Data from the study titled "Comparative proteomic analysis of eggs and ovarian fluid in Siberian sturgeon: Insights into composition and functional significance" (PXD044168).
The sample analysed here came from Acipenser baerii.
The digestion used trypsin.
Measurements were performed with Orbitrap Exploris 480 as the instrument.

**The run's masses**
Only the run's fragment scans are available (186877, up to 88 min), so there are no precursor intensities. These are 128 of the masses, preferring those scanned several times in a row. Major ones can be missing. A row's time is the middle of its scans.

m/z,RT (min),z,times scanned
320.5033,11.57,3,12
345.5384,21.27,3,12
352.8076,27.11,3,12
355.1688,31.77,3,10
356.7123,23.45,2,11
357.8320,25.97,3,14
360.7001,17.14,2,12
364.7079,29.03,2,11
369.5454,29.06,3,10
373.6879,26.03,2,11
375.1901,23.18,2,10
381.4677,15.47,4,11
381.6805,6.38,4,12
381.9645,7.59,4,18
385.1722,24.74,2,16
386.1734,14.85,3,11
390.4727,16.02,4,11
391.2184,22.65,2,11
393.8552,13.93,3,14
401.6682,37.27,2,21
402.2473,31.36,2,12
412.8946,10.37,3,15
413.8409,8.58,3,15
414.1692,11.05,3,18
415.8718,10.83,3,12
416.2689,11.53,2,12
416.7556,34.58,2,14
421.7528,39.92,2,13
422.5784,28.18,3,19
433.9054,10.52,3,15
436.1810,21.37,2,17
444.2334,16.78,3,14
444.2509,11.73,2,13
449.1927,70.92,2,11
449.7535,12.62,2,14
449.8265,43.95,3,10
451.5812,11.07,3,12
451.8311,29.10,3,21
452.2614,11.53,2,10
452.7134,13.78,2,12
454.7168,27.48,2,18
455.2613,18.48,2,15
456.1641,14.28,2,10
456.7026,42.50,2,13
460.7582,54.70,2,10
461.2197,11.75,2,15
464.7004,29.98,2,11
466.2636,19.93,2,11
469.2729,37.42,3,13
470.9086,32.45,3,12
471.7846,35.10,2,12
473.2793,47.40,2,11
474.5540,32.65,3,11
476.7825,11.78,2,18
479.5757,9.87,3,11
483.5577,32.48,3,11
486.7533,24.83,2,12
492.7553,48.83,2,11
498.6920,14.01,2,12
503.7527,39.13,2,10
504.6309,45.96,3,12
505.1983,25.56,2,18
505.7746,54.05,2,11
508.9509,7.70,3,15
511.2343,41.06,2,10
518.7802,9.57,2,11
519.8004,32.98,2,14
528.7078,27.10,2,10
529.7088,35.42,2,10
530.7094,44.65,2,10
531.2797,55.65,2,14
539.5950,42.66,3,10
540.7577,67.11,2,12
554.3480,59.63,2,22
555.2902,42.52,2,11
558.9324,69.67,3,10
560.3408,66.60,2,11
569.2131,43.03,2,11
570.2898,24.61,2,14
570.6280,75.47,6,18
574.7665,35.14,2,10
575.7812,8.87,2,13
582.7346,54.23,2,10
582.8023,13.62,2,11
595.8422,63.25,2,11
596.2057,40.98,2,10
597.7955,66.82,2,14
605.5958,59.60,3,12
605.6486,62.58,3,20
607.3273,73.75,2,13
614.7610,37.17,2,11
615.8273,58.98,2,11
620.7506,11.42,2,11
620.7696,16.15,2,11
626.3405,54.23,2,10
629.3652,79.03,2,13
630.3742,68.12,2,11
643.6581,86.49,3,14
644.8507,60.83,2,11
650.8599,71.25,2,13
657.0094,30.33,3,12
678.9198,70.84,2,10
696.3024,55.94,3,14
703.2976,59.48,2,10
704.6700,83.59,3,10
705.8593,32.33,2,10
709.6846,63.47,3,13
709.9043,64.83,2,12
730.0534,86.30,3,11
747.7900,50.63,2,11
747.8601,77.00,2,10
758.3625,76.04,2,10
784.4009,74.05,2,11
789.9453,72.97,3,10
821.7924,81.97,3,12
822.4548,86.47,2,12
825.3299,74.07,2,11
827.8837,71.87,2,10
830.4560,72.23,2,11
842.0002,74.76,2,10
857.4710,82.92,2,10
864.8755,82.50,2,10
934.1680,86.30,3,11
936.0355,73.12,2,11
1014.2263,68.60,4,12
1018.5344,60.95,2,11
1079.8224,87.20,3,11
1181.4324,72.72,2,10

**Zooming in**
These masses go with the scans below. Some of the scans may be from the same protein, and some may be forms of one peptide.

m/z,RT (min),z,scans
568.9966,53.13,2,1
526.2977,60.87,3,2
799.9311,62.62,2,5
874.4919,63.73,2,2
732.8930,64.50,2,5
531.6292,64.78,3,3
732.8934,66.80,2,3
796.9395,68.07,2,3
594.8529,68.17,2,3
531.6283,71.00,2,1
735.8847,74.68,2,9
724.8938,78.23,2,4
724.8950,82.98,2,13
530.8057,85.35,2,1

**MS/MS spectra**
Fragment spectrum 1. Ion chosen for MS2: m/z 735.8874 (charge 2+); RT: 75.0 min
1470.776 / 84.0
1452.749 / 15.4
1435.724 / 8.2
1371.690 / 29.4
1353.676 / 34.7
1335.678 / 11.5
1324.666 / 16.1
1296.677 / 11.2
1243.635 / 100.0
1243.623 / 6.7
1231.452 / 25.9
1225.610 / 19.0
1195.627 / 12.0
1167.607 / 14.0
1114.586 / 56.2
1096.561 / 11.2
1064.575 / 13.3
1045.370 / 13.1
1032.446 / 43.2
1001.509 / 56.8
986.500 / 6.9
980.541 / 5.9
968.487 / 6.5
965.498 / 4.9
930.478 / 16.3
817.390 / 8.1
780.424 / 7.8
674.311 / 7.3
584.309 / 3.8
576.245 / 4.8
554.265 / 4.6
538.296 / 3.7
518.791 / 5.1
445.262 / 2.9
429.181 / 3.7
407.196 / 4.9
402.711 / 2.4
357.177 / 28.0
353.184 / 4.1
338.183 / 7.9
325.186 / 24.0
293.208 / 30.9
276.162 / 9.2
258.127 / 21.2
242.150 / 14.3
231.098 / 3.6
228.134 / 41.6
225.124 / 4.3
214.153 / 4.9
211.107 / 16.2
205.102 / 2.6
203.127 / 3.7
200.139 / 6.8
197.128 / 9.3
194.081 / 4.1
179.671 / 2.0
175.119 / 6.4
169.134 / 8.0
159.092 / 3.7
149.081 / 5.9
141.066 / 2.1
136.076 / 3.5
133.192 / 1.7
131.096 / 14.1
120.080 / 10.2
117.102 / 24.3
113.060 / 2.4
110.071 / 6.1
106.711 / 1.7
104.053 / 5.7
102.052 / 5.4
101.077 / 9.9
Identified fragments: no ion series assigned
Call: unidentified

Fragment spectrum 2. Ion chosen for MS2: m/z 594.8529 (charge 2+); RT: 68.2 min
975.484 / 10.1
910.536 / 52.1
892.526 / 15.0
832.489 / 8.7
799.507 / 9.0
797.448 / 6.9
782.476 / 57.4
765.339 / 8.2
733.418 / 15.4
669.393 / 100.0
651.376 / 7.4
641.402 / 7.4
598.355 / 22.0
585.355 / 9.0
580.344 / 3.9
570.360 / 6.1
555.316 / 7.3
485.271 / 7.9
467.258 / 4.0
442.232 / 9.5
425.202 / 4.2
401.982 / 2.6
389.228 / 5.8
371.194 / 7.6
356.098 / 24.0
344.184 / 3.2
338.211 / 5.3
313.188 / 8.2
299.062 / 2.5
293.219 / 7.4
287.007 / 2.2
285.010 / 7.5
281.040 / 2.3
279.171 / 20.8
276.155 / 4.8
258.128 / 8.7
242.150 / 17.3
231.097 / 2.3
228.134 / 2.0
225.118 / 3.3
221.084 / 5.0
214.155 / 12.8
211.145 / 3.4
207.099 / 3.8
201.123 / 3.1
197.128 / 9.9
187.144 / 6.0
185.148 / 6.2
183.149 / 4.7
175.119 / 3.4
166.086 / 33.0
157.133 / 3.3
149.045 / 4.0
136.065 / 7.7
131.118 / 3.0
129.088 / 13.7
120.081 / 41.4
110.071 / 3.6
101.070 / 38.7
Identified fragments: immonium Q 101.070, immonium F 120.081, y1 166.086, b2-17 211.145, internal LQ-28 214.155, internal VQ 228.134, internal LQ 242.150, y2 279.171, internal ALQ 313.188, internal QEI 371.194, internal QEIA 442.232, b4-18 467.258, b4 485.271, a5 570.360, b5-18 580.344, b5 598.355, a6 641.402, b6-18 651.376, b6 669.393, b7 782.476, b8-18 892.526, b8 910.536
Call: KVQEIALQIF (secure, 99%)
Source protein: Vitellogenin-like (AOXY_G13922, A0AAD8G1Q3, Acipenser oxyrinchus)

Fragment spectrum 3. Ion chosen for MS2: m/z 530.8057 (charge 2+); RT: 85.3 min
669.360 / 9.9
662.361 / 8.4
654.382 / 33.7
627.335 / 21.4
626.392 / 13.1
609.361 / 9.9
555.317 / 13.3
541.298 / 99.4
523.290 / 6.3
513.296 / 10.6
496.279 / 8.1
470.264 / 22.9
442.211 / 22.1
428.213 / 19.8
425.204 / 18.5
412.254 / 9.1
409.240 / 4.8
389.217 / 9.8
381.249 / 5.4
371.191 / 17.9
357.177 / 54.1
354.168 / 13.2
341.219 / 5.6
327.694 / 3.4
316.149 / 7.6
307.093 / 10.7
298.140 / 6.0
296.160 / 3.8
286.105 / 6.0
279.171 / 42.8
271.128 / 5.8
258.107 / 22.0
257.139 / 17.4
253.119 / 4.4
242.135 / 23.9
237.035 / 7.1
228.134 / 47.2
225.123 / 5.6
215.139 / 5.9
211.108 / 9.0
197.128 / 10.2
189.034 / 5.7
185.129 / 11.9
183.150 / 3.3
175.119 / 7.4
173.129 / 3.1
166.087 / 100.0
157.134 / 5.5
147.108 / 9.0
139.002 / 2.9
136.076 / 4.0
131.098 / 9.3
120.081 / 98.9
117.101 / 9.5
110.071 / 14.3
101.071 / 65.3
Against scan 2, this peptide measures about 128.09 Da lighter. Recurring here: scan 2's y1 and y2. Moved by the same mass: scan 2's b4 to 357.177 (b3 here), b5 to 470.264 (b4 here), b6 to 541.298 (b5 here), b7 to 654.382 (b6 here).
Identified fragments: immonium Q 101.071, immonium F 120.081, internal IA-28 157.134, y1 166.087, internal IA 185.129, b2-17 211.108, b2 228.134, internal QE 258.107, y2 279.171, b3 357.177, internal QEI 371.191, y3-18 389.217, b4 470.264, b5-18 523.290, b5 541.298, a6 626.392, b6 654.382
Call: VQEIALQIF (secure, 99%)
Source protein: Vitellogenin-like (AOXY_G13922, A0AAD8G1Q3, Acipenser oxyrinchus)

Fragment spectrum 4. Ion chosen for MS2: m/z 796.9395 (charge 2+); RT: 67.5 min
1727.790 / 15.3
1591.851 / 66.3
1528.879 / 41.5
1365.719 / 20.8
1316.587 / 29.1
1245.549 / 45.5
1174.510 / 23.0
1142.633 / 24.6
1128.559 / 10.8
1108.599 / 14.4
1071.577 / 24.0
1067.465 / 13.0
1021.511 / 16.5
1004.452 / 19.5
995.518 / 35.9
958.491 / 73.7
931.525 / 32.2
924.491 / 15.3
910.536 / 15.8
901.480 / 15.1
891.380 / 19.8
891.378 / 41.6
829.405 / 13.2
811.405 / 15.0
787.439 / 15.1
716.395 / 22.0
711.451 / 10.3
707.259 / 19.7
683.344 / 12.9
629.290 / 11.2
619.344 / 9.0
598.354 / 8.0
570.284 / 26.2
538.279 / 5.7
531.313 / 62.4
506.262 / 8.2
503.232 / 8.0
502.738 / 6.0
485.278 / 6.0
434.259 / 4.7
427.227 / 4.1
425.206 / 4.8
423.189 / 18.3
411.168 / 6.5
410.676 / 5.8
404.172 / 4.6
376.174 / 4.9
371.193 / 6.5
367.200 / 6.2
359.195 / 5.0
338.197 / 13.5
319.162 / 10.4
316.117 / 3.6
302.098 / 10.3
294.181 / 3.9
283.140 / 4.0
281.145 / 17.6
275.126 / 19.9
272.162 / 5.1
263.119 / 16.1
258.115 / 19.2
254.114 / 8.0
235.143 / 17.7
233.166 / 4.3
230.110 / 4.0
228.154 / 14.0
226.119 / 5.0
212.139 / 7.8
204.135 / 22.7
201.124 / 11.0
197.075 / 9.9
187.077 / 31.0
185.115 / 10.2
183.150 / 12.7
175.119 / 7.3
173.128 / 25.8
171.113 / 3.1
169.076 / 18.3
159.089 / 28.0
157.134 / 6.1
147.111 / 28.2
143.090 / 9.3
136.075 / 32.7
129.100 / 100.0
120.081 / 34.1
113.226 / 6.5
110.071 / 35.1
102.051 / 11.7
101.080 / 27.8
Compared with scan 2, the neutral mass is about 404.17 Da heavier. The peaks in common include scan 2's b4, b5 and b8. Moved by the same mass: scan 2's y2 to 683.344 (y5 here).
Identified fragments: immonium F 120.081, y1 147.111, y3-64 359.195, y3 423.189, b4 485.278, y4-64 506.262, b5 598.354, y5-64 619.344, y5 683.344, y6 811.405, b8 910.536, y7 924.491, y8-64 931.525, y8 995.518, y9 1108.599, y11 1365.719
Call: KVQEIALQIFM[Oxidation]EK (probable, 90%)
Source protein: Vitellogenin-like (AOXY_G13922, A0AAD8G1Q3, Acipenser oxyrinchus)

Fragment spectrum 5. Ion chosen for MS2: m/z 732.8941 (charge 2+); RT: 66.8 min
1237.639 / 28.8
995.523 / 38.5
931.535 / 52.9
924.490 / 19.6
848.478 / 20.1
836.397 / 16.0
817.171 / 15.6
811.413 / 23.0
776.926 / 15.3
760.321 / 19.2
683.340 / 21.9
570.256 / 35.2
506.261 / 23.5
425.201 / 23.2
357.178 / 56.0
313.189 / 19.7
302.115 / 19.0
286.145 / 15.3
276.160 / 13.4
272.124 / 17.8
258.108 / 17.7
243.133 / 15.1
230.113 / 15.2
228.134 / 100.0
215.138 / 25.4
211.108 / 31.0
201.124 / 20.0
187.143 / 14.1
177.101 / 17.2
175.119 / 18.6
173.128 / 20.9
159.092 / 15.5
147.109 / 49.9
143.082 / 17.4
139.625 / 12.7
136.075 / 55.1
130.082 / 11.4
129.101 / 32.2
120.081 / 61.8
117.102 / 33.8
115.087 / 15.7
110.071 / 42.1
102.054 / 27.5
Compared with scan 4, the neutral mass is about 128.09 Da lighter. Shared peaks include scan 4's y5, y6, y7 and y8. Moved by the same mass: scan 4's b4 to 357.178 (b3 here), y11 to 1237.639 (y10 here).
Identified fragments: immonium E 102.054, immonium F 120.081, y1-18 129.101, b2-17 211.108, b2 228.134, y2 276.160, internal ALQ 313.189, b3 357.178, y4-64 506.261, y4 570.256, y5 683.340, y6 811.413, y7 924.490, y8 995.523, y10 1237.639
Call: VQEIALQIFM[Oxidation]EK (secure, 99%)
Source protein: Vitellogenin-like (AOXY_G13922, A0AAD8G1Q3, Acipenser oxyrinchus)

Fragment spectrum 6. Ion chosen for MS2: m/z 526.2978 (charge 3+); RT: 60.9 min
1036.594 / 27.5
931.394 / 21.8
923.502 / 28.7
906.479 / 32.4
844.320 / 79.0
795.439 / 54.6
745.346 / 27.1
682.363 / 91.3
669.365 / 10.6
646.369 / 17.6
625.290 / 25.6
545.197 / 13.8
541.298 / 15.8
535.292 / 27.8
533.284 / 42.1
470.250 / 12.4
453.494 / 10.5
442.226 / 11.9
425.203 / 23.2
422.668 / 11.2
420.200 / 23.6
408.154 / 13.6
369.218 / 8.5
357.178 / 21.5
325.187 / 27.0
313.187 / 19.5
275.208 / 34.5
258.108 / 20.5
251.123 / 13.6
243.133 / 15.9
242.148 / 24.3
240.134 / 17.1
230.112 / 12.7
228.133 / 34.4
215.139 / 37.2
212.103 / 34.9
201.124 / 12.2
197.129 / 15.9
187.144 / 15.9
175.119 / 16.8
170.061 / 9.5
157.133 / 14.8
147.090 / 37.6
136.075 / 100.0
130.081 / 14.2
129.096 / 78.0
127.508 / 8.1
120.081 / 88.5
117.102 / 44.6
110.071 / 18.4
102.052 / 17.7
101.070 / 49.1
Compared with scan 3, the neutral mass is about 516.27 Da heavier. Recurring here: scan 3's b2, b3 and b5. Moved by the same mass: that scan's y1 to 682.363 (y5 here), y2 to 795.439 (y6 here).
Identified fragments: immonium Q 101.070, immonium F 120.081, b2 228.133, y2 275.208, internal ALQ 313.187, b3 357.178, y4 535.292, b5 541.298, y5 682.363, y6 795.439, y7-17 906.479, y7 923.502, y8 1036.594
Call: VQEIALQIFMEKK (secure, 99%)
Source protein: Vitellogenin-like (AOXY_G13922, A0AAD8G1Q3, Acipenser oxyrinchus)

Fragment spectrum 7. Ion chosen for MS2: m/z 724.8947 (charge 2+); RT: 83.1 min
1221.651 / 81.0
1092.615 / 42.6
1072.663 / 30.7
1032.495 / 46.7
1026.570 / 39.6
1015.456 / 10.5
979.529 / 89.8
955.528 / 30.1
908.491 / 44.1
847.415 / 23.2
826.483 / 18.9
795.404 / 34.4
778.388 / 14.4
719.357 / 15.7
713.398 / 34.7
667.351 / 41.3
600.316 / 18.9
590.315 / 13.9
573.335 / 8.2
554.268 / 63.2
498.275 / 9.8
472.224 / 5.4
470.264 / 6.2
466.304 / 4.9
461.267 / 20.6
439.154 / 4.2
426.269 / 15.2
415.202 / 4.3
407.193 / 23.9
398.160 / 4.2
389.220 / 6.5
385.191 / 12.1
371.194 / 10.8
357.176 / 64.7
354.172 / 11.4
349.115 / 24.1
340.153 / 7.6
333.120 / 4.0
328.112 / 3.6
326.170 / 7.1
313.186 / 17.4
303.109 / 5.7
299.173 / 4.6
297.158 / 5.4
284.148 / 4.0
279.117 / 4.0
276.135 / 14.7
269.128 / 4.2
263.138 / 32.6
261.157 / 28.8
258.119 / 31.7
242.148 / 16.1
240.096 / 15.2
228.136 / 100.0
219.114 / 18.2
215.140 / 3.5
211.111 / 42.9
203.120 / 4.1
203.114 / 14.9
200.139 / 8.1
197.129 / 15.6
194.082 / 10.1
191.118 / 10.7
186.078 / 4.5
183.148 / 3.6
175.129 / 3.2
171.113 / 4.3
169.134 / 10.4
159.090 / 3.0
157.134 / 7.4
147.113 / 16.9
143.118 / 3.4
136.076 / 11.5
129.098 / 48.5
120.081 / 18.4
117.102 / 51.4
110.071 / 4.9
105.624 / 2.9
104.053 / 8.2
Against scan 5, the neutral mass is about 16.00 Da lighter. Recurring here: scan 5's b2 and b3. Shifted by that mass: that scan's y4 to 554.268, y5 to 667.351, y6 to 795.404, y7 to 908.491, y8 to 979.529.
Identified fragments: immonium M 104.053, immonium F 120.081, y1 147.113, a2 200.139, b2-17 211.111, b2 228.136, internal LQ 242.148, internal FM 279.117, internal ALQ 313.186, b3-17 340.153, b3 357.176, internal QEI 371.194, internal QIF 389.220, y3 407.193, internal IALQ 426.269, b4 470.264, y4 554.268, y5 667.351, y6-17 778.388, y6 795.404, y7 908.491, y8 979.529, y9 1092.615, y10 1221.651
Call: VQEIALQIFMEK (secure, 99%)
Source protein: Vitellogenin-like (AOXY_G13922, A0AAD8G1Q3, Acipenser oxyrinchus)

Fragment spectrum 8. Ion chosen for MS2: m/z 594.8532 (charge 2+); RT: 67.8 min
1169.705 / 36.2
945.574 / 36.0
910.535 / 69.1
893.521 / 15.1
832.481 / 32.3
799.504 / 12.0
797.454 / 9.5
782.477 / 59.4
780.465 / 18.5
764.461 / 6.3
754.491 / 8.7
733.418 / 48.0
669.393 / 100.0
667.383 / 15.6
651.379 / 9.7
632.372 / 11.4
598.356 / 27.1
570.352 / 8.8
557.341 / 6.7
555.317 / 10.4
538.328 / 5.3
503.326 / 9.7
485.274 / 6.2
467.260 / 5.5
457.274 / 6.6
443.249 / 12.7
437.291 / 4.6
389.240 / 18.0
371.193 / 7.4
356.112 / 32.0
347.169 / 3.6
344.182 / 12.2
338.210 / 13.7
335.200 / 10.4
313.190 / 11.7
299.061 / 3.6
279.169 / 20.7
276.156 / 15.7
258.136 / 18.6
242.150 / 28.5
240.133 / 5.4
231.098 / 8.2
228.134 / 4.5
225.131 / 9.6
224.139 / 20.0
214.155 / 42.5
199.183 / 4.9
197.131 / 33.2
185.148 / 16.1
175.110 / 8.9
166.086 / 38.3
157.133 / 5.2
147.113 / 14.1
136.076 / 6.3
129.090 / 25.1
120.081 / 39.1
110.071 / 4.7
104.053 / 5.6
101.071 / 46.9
The same precursor as scan 2 and at about the same time. Shared peaks include scan 2's b4, b5, b6, b7, b8, y1 and y2.
Identified fragments: immonium Q 101.071, immonium F 120.081, y1 166.086, y2 279.169, b6^2 335.200, internal QEI 371.193, a4 457.274, b4-18 467.260, b4 485.274, b5 598.356, b6-18 651.379, b6 669.393, b7-18 764.461, b7 782.477, b8 910.535
Call: KVQEIALQIF (secure, 99%)
Source protein: Vitellogenin-like (AOXY_G13922, A0AAD8G1Q3, Acipenser oxyrinchus)

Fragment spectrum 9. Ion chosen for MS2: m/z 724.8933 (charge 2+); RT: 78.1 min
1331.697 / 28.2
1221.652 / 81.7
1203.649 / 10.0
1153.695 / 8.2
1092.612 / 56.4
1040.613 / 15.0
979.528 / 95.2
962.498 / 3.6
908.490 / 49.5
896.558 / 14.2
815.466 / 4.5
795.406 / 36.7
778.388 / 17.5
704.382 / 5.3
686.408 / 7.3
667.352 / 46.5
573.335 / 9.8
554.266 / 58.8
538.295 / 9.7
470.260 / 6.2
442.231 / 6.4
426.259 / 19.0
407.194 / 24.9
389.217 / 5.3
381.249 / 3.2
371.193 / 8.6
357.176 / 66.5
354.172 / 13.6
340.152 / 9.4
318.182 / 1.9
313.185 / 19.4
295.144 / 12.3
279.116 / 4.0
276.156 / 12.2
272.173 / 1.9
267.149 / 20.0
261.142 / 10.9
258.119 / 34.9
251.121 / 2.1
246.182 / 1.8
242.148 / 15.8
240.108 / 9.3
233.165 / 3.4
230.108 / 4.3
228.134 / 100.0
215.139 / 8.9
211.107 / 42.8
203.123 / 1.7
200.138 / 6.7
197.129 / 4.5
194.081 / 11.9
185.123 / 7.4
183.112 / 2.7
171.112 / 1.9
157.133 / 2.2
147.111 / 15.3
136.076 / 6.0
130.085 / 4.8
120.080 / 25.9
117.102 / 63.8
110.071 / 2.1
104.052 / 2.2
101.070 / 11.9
Same precursor as scan 7, but 5 min earlier. Shared peaks include scan 7's y3, y4, y5, y6, y7, y8, y9 and y10.
Identified fragments: immonium Q 101.070, immonium M 104.052, immonium F 120.080, y1-17 130.085, y1 147.111, a2 200.138, b2-17 211.107, b2 228.134, internal LQ 242.148, internal FM-28 251.121, y2 276.156, internal FM 279.116, internal ALQ 313.185, b3-17 340.152, b3 357.176, internal QEI 371.193, internal QIF 389.217, y3 407.194, internal QEIA 442.231, b4 470.260, y9-17^2 538.295, y4 554.266, y5 667.352, y6 795.406, y7 908.490, y8-17 962.498, y8 979.528, y9 1092.612, y10-18 1203.649, y10 1221.652, y11-18 1331.697
Call: VQEIALQIFMEK (secure, 99%)
Source protein: Vitellogenin-like (AOXY_G13922, A0AAD8G1Q3, Acipenser oxyrinchus)

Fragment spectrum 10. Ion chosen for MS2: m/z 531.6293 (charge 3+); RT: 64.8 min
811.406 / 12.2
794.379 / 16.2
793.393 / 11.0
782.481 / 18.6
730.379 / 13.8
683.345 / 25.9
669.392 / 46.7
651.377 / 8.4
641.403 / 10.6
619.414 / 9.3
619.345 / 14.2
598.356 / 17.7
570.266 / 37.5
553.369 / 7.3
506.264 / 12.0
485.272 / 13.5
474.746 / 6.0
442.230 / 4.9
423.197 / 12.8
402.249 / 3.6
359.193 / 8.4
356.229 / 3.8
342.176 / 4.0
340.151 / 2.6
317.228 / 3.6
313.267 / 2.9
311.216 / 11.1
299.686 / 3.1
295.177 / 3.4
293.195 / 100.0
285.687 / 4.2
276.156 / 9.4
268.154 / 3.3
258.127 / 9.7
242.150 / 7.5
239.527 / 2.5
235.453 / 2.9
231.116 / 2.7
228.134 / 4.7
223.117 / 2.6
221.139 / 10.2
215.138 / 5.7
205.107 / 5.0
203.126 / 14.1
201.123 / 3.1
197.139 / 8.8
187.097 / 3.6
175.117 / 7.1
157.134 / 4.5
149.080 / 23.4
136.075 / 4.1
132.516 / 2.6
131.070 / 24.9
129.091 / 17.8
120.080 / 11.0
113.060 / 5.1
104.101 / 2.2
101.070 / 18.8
Same neutral mass as scan 4, at another charge, but 3 min earlier. The peaks in common include that scan's b4, b5, y3, y5 and y6.
Identified fragments: immonium Q 101.070, immonium F 120.080, y2 276.156, b5^2 299.686, y5^2 342.176, b3 356.229, y3-64 359.193, y3 423.197, internal QEIA 442.230, b4 485.272, y4-64 506.264, y4 570.266, b5 598.356, y5-64 619.345, a6 641.403, b6-18 651.377, b6 669.392, y5 683.345, b7 782.481, y6-18 793.393, y6-17 794.379, y6 811.406
Call: KVQEIALQIFM[Oxidation]EK (secure, 99%)
Source protein: Vitellogenin-like (AOXY_G13922, A0AAD8G1Q3, Acipenser oxyrinchus)

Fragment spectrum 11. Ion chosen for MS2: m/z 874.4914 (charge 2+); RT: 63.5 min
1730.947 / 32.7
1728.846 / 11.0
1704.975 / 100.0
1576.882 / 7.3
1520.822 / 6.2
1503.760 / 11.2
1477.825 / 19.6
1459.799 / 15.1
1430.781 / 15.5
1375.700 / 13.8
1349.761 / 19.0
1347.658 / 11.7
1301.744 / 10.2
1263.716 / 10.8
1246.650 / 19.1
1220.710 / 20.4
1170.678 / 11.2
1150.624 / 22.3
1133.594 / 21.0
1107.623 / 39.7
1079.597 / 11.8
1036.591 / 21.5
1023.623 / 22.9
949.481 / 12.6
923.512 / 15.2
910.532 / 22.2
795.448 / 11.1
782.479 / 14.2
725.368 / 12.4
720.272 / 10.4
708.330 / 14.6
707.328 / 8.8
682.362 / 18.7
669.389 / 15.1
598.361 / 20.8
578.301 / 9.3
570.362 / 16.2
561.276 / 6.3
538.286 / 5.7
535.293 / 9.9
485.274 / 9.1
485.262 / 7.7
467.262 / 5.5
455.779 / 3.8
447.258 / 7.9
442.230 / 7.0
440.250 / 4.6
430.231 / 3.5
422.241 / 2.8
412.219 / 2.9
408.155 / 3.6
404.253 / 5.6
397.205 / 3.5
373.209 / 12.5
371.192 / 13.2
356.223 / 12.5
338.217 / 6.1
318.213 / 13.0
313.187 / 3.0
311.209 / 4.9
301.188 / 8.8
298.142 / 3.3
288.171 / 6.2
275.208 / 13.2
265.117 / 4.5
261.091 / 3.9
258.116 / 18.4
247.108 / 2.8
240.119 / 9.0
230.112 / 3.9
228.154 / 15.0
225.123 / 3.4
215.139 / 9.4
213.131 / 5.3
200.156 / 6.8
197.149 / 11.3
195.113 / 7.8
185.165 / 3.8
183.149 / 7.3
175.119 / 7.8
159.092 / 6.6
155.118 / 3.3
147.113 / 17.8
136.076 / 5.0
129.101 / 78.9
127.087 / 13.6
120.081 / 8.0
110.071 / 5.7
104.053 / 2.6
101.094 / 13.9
Relative to scan 8, the neutral mass is about 559.28 Da heavier. Recurring here: that scan's b4, b5, b6, b7 and b8. Shifted by that mass: that scan's y1 to 725.368 (y5 here).
Identified fragments: immonium M 104.053, immonium F 120.081, y1 147.113, y2-17 301.188, internal ALQ 313.187, y2 318.213, b3-18 338.217, b3 356.223, internal QEI 371.192, y3-17 430.231, internal QEIA 442.230, y3 447.258, b8^2 455.779, b4-18 467.262, b4 485.274, y4-17 561.276, a5 570.362, y4 578.301, b5 598.361, b6 669.389, y5-17 708.330, y5 725.368, b7 782.479, b8 910.532, y7-17 949.481, b9 1023.623, y8 1079.597, y9-17 1133.594, y9 1150.624, b10 1170.678, y10 1263.716, b11 1301.744, b12 1430.781, y12-17 1503.760, y12 1520.822
Call: KVQEIALQIFMEK[Carbamyl]K (probable, 90%)
Source protein: Vitellogenin-like (AOXY_G13922, A0AAD8G1Q3, Acipenser oxyrinchus)

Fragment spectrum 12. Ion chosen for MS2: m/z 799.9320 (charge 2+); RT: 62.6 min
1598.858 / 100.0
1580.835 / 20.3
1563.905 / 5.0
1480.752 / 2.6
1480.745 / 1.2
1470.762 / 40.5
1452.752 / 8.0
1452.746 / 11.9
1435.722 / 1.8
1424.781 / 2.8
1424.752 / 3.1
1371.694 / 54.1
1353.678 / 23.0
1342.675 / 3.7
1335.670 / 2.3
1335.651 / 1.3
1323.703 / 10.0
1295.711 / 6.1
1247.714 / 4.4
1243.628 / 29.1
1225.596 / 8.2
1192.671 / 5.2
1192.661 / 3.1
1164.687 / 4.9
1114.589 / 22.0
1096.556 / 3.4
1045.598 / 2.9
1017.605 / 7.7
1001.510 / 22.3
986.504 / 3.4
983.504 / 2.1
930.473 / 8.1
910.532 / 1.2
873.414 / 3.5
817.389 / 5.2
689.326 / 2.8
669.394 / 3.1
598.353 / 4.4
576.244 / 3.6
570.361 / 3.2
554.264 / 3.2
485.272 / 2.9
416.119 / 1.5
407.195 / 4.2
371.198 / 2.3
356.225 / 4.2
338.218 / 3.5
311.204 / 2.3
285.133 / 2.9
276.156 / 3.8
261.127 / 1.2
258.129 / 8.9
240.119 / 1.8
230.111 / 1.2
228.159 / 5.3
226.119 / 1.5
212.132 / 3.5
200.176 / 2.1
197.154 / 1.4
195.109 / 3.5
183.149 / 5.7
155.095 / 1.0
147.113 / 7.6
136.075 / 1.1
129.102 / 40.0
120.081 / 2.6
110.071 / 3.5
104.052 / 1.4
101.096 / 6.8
Identified fragments: no ion series assigned
Call: no peptide assigned

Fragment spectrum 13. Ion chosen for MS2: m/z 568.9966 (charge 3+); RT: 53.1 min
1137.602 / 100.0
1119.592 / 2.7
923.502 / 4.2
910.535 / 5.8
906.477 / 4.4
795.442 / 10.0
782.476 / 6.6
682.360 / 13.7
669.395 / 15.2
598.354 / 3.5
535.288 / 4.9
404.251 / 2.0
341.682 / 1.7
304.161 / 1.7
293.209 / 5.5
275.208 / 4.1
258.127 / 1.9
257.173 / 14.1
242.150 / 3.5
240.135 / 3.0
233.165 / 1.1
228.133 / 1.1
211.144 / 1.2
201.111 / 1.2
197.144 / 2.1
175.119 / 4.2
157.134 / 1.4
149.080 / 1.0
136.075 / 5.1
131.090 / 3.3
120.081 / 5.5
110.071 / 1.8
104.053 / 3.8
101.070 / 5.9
Relative to scan 11, the neutral mass is about 43.00 Da lighter. Recurring here: that scan's b5, b6, b7 and b8. Shifted by that mass: that scan's y2 to 275.208, y3 to 404.251, y4 to 535.288, y5 to 682.360.
Identified fragments: immonium Q 101.070, immonium M 104.053, immonium F 120.081, b2-17 211.144, y2 275.208, y5^2 341.682, y3 404.251, y4 535.288, b5 598.354, b6 669.395, y5 682.360, b7 782.476, y6 795.442, y7-17 906.477, b8 910.535, y7 923.502
Call: KVQEIALQIFMEKK (secure, 99%)
Source protein: Vitellogenin-like (AOXY_G13922, A0AAD8G1Q3, Acipenser oxyrinchus)

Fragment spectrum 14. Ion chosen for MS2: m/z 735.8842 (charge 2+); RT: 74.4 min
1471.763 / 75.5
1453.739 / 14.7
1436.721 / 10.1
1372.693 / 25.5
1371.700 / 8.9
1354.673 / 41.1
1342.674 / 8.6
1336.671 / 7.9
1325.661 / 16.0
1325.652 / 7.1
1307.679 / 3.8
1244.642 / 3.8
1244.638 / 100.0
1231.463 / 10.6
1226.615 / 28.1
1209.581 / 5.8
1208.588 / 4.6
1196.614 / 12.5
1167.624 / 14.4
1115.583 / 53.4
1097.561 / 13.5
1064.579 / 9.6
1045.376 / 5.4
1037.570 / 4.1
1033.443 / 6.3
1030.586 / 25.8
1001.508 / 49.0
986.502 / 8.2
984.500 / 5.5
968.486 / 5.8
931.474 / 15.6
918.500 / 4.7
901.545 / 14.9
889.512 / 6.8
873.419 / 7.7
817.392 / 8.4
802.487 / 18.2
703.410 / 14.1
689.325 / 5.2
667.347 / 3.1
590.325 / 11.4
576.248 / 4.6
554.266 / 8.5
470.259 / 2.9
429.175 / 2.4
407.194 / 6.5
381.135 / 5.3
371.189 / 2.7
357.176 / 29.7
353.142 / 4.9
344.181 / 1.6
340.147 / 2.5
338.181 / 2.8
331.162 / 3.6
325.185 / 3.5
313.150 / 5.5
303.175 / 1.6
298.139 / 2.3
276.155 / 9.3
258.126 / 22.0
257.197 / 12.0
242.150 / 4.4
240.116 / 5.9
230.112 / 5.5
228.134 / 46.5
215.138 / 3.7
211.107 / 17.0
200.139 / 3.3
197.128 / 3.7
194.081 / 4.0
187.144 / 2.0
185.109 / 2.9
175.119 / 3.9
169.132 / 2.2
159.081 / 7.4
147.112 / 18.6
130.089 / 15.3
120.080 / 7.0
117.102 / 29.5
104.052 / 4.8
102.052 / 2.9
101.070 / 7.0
Relative to scan 7, this peptide measures about 21.98 Da heavier. Shared peaks include scan 7's b2, b3, b4 and y1. Moved by the same mass: scan 7's y3 to 429.175, y4 to 576.248, y5 to 689.325, y6 to 817.392, y8 to 1001.508.
Identified fragments: immonium Q 101.070, immonium M 104.052, immonium F 120.080, y1 147.112, a2 200.139, b2-17 211.107, b2 228.134, y2 298.139, b3-17 340.147, b3 357.176, internal QEI 371.189, y3 429.175, b4 470.259, y4 576.248, y5 689.325, y6 817.392, y8-17 984.500, y8 1001.508, y9-17 1097.561, y10-17 1226.615, y11-17 1354.673, y11 1371.700
Call: VQEIALQIFMEK with a sodium ion in place of a proton (+21.982 Da) (unlocalised) (probable, 90%)
Source protein: Vitellogenin-like (AOXY_G13922, A0AAD8G1Q3, Acipenser oxyrinchus)

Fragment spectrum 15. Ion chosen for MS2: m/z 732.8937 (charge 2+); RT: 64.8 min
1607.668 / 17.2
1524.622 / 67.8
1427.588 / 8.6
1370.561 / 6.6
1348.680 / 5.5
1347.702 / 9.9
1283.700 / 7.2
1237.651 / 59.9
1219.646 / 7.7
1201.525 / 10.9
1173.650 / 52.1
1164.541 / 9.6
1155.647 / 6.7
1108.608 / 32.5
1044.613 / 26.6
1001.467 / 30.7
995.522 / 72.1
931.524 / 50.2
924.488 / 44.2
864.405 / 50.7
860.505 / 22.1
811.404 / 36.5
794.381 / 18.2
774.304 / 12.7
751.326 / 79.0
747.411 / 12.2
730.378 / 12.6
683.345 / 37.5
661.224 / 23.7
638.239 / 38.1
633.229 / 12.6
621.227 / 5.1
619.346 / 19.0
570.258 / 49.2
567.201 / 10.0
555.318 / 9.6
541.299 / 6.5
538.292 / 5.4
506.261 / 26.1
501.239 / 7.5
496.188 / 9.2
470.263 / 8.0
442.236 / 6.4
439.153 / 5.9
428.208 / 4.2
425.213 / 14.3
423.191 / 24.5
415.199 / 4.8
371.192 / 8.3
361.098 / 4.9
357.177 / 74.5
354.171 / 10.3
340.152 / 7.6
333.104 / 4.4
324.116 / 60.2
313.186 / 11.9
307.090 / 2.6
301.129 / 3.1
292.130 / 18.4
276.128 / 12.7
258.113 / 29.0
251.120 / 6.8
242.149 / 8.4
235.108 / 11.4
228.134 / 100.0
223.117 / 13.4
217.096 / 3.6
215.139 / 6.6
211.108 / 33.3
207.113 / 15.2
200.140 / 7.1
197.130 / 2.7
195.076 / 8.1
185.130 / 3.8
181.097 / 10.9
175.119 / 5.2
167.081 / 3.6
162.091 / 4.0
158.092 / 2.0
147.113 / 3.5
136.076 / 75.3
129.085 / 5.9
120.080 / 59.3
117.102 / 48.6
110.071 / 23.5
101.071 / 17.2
Same precursor as scan 5, but 2 min earlier. Recurring here: that scan's b2, b3, y4, y5, y6, y7, y8 and y10.
Identified fragments: immonium Q 101.071, immonium F 120.080, y1 147.113, a2 200.140, b2-17 211.108, b2 228.134, internal ALQ 313.186, b3-17 340.152, b3 357.177, internal QEI 371.192, y3 423.191, b4 470.263, y4-64 506.261, b5 541.299, y4 570.258, y5-64 619.346, y5 683.345, y6-17 794.381, y6 811.404, y7 924.488, y8-64 931.524, y8 995.522, y9-64 1044.613, y9 1108.608, y10-64 1173.650, y10-18 1219.646, y10 1237.651, y11-18 1347.702, y11-17 1348.680
Call: VQEIALQIFM[Oxidation]EK (secure, 99%)
Source protein: Vitellogenin-like (AOXY_G13922, A0AAD8G1Q3, Acipenser oxyrinchus)
Another precursor seems to contribute: FSYQM[Oxidation]PGGC[Methylthio]YHILAQDC[Methylthio]R (3+), giving y1 175.119, b2 235.108, y2 324.116, y4 567.201, y5 638.239, y6 751.326, y7 864.405, y8 1001.467, y13 1524.622

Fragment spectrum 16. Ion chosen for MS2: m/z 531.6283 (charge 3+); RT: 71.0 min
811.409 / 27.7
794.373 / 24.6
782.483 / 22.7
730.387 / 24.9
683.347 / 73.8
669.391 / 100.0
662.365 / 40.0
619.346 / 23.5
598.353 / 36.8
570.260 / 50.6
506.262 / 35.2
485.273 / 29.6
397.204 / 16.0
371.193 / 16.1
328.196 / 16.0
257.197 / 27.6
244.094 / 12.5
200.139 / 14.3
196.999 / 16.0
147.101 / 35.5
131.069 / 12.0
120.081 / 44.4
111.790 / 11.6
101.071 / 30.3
The same neutral mass as scan 4, at another charge, but 3 min later. The peaks in common include scan 4's b4, b5, y5 and y6.
Identified fragments: immonium Q 101.071, immonium F 120.081, internal QEI 371.193, y6-18^2 397.204, b4 485.273, y4-64 506.262, y4 570.260, b5 598.353, y5-64 619.346, b6 669.391, y5 683.347, b7 782.483, y6-17 794.373, y6 811.409
Call: KVQEIALQIFM[Oxidation]EK (secure, 99%)
Source protein: Vitellogenin-like (AOXY_G13922, A0AAD8G1Q3, Acipenser oxyrinchus)

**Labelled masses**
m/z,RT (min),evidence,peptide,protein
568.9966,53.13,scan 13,KVQEIALQIFMEKK,Vitellogenin-like (A0AAD8G1Q3)
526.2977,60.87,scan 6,VQEIALQIFMEKK,Vitellogenin-like (A0AAD8G1Q3)
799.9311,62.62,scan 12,unlabelled,-
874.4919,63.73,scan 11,KVQEIALQIFMEK[Carbamyl]K,Vitellogenin-like (A0AAD8G1Q3)
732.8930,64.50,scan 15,VQEIALQIFM[Oxidation]EK,Vitellogenin-like (A0AAD8G1Q3)
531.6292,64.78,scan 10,KVQEIALQIFM[Oxidation]EK,Vitellogenin-like (A0AAD8G1Q3)
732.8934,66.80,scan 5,VQEIALQIFM[Oxidation]EK,Vitellogenin-like (A0AAD8G1Q3)
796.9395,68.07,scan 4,KVQEIALQIFM[Oxidation]EK,Vitellogenin-like (A0AAD8G1Q3)
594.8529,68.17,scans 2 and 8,KVQEIALQIF,Vitellogenin-like (A0AAD8G1Q3)
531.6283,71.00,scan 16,KVQEIALQIFM[Oxidation]EK,Vitellogenin-like (A0AAD8G1Q3)
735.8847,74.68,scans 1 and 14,VQEIALQIFMEK + a sodium ion in place of a proton (+21.982 Da) (site open),Vitellogenin-like (A0AAD8G1Q3)
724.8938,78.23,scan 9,VQEIALQIFMEK,Vitellogenin-like (A0AAD8G1Q3)
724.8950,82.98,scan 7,VQEIALQIFMEK,Vitellogenin-like (A0AAD8G1Q3)
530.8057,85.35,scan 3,VQEIALQIF,Vitellogenin-like (A0AAD8G1Q3)

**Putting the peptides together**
- Scans 2, 3, 4, 5, 6, 7, 8, 9, 10, 11, 13, 14, 15 and 16: 6 peptides of Vitellogenin-like (AOXY_G13922, A0AAD8G1Q3, Acipenser oxyrinchus). These scans cover residues 532-545 of its 1749 residues.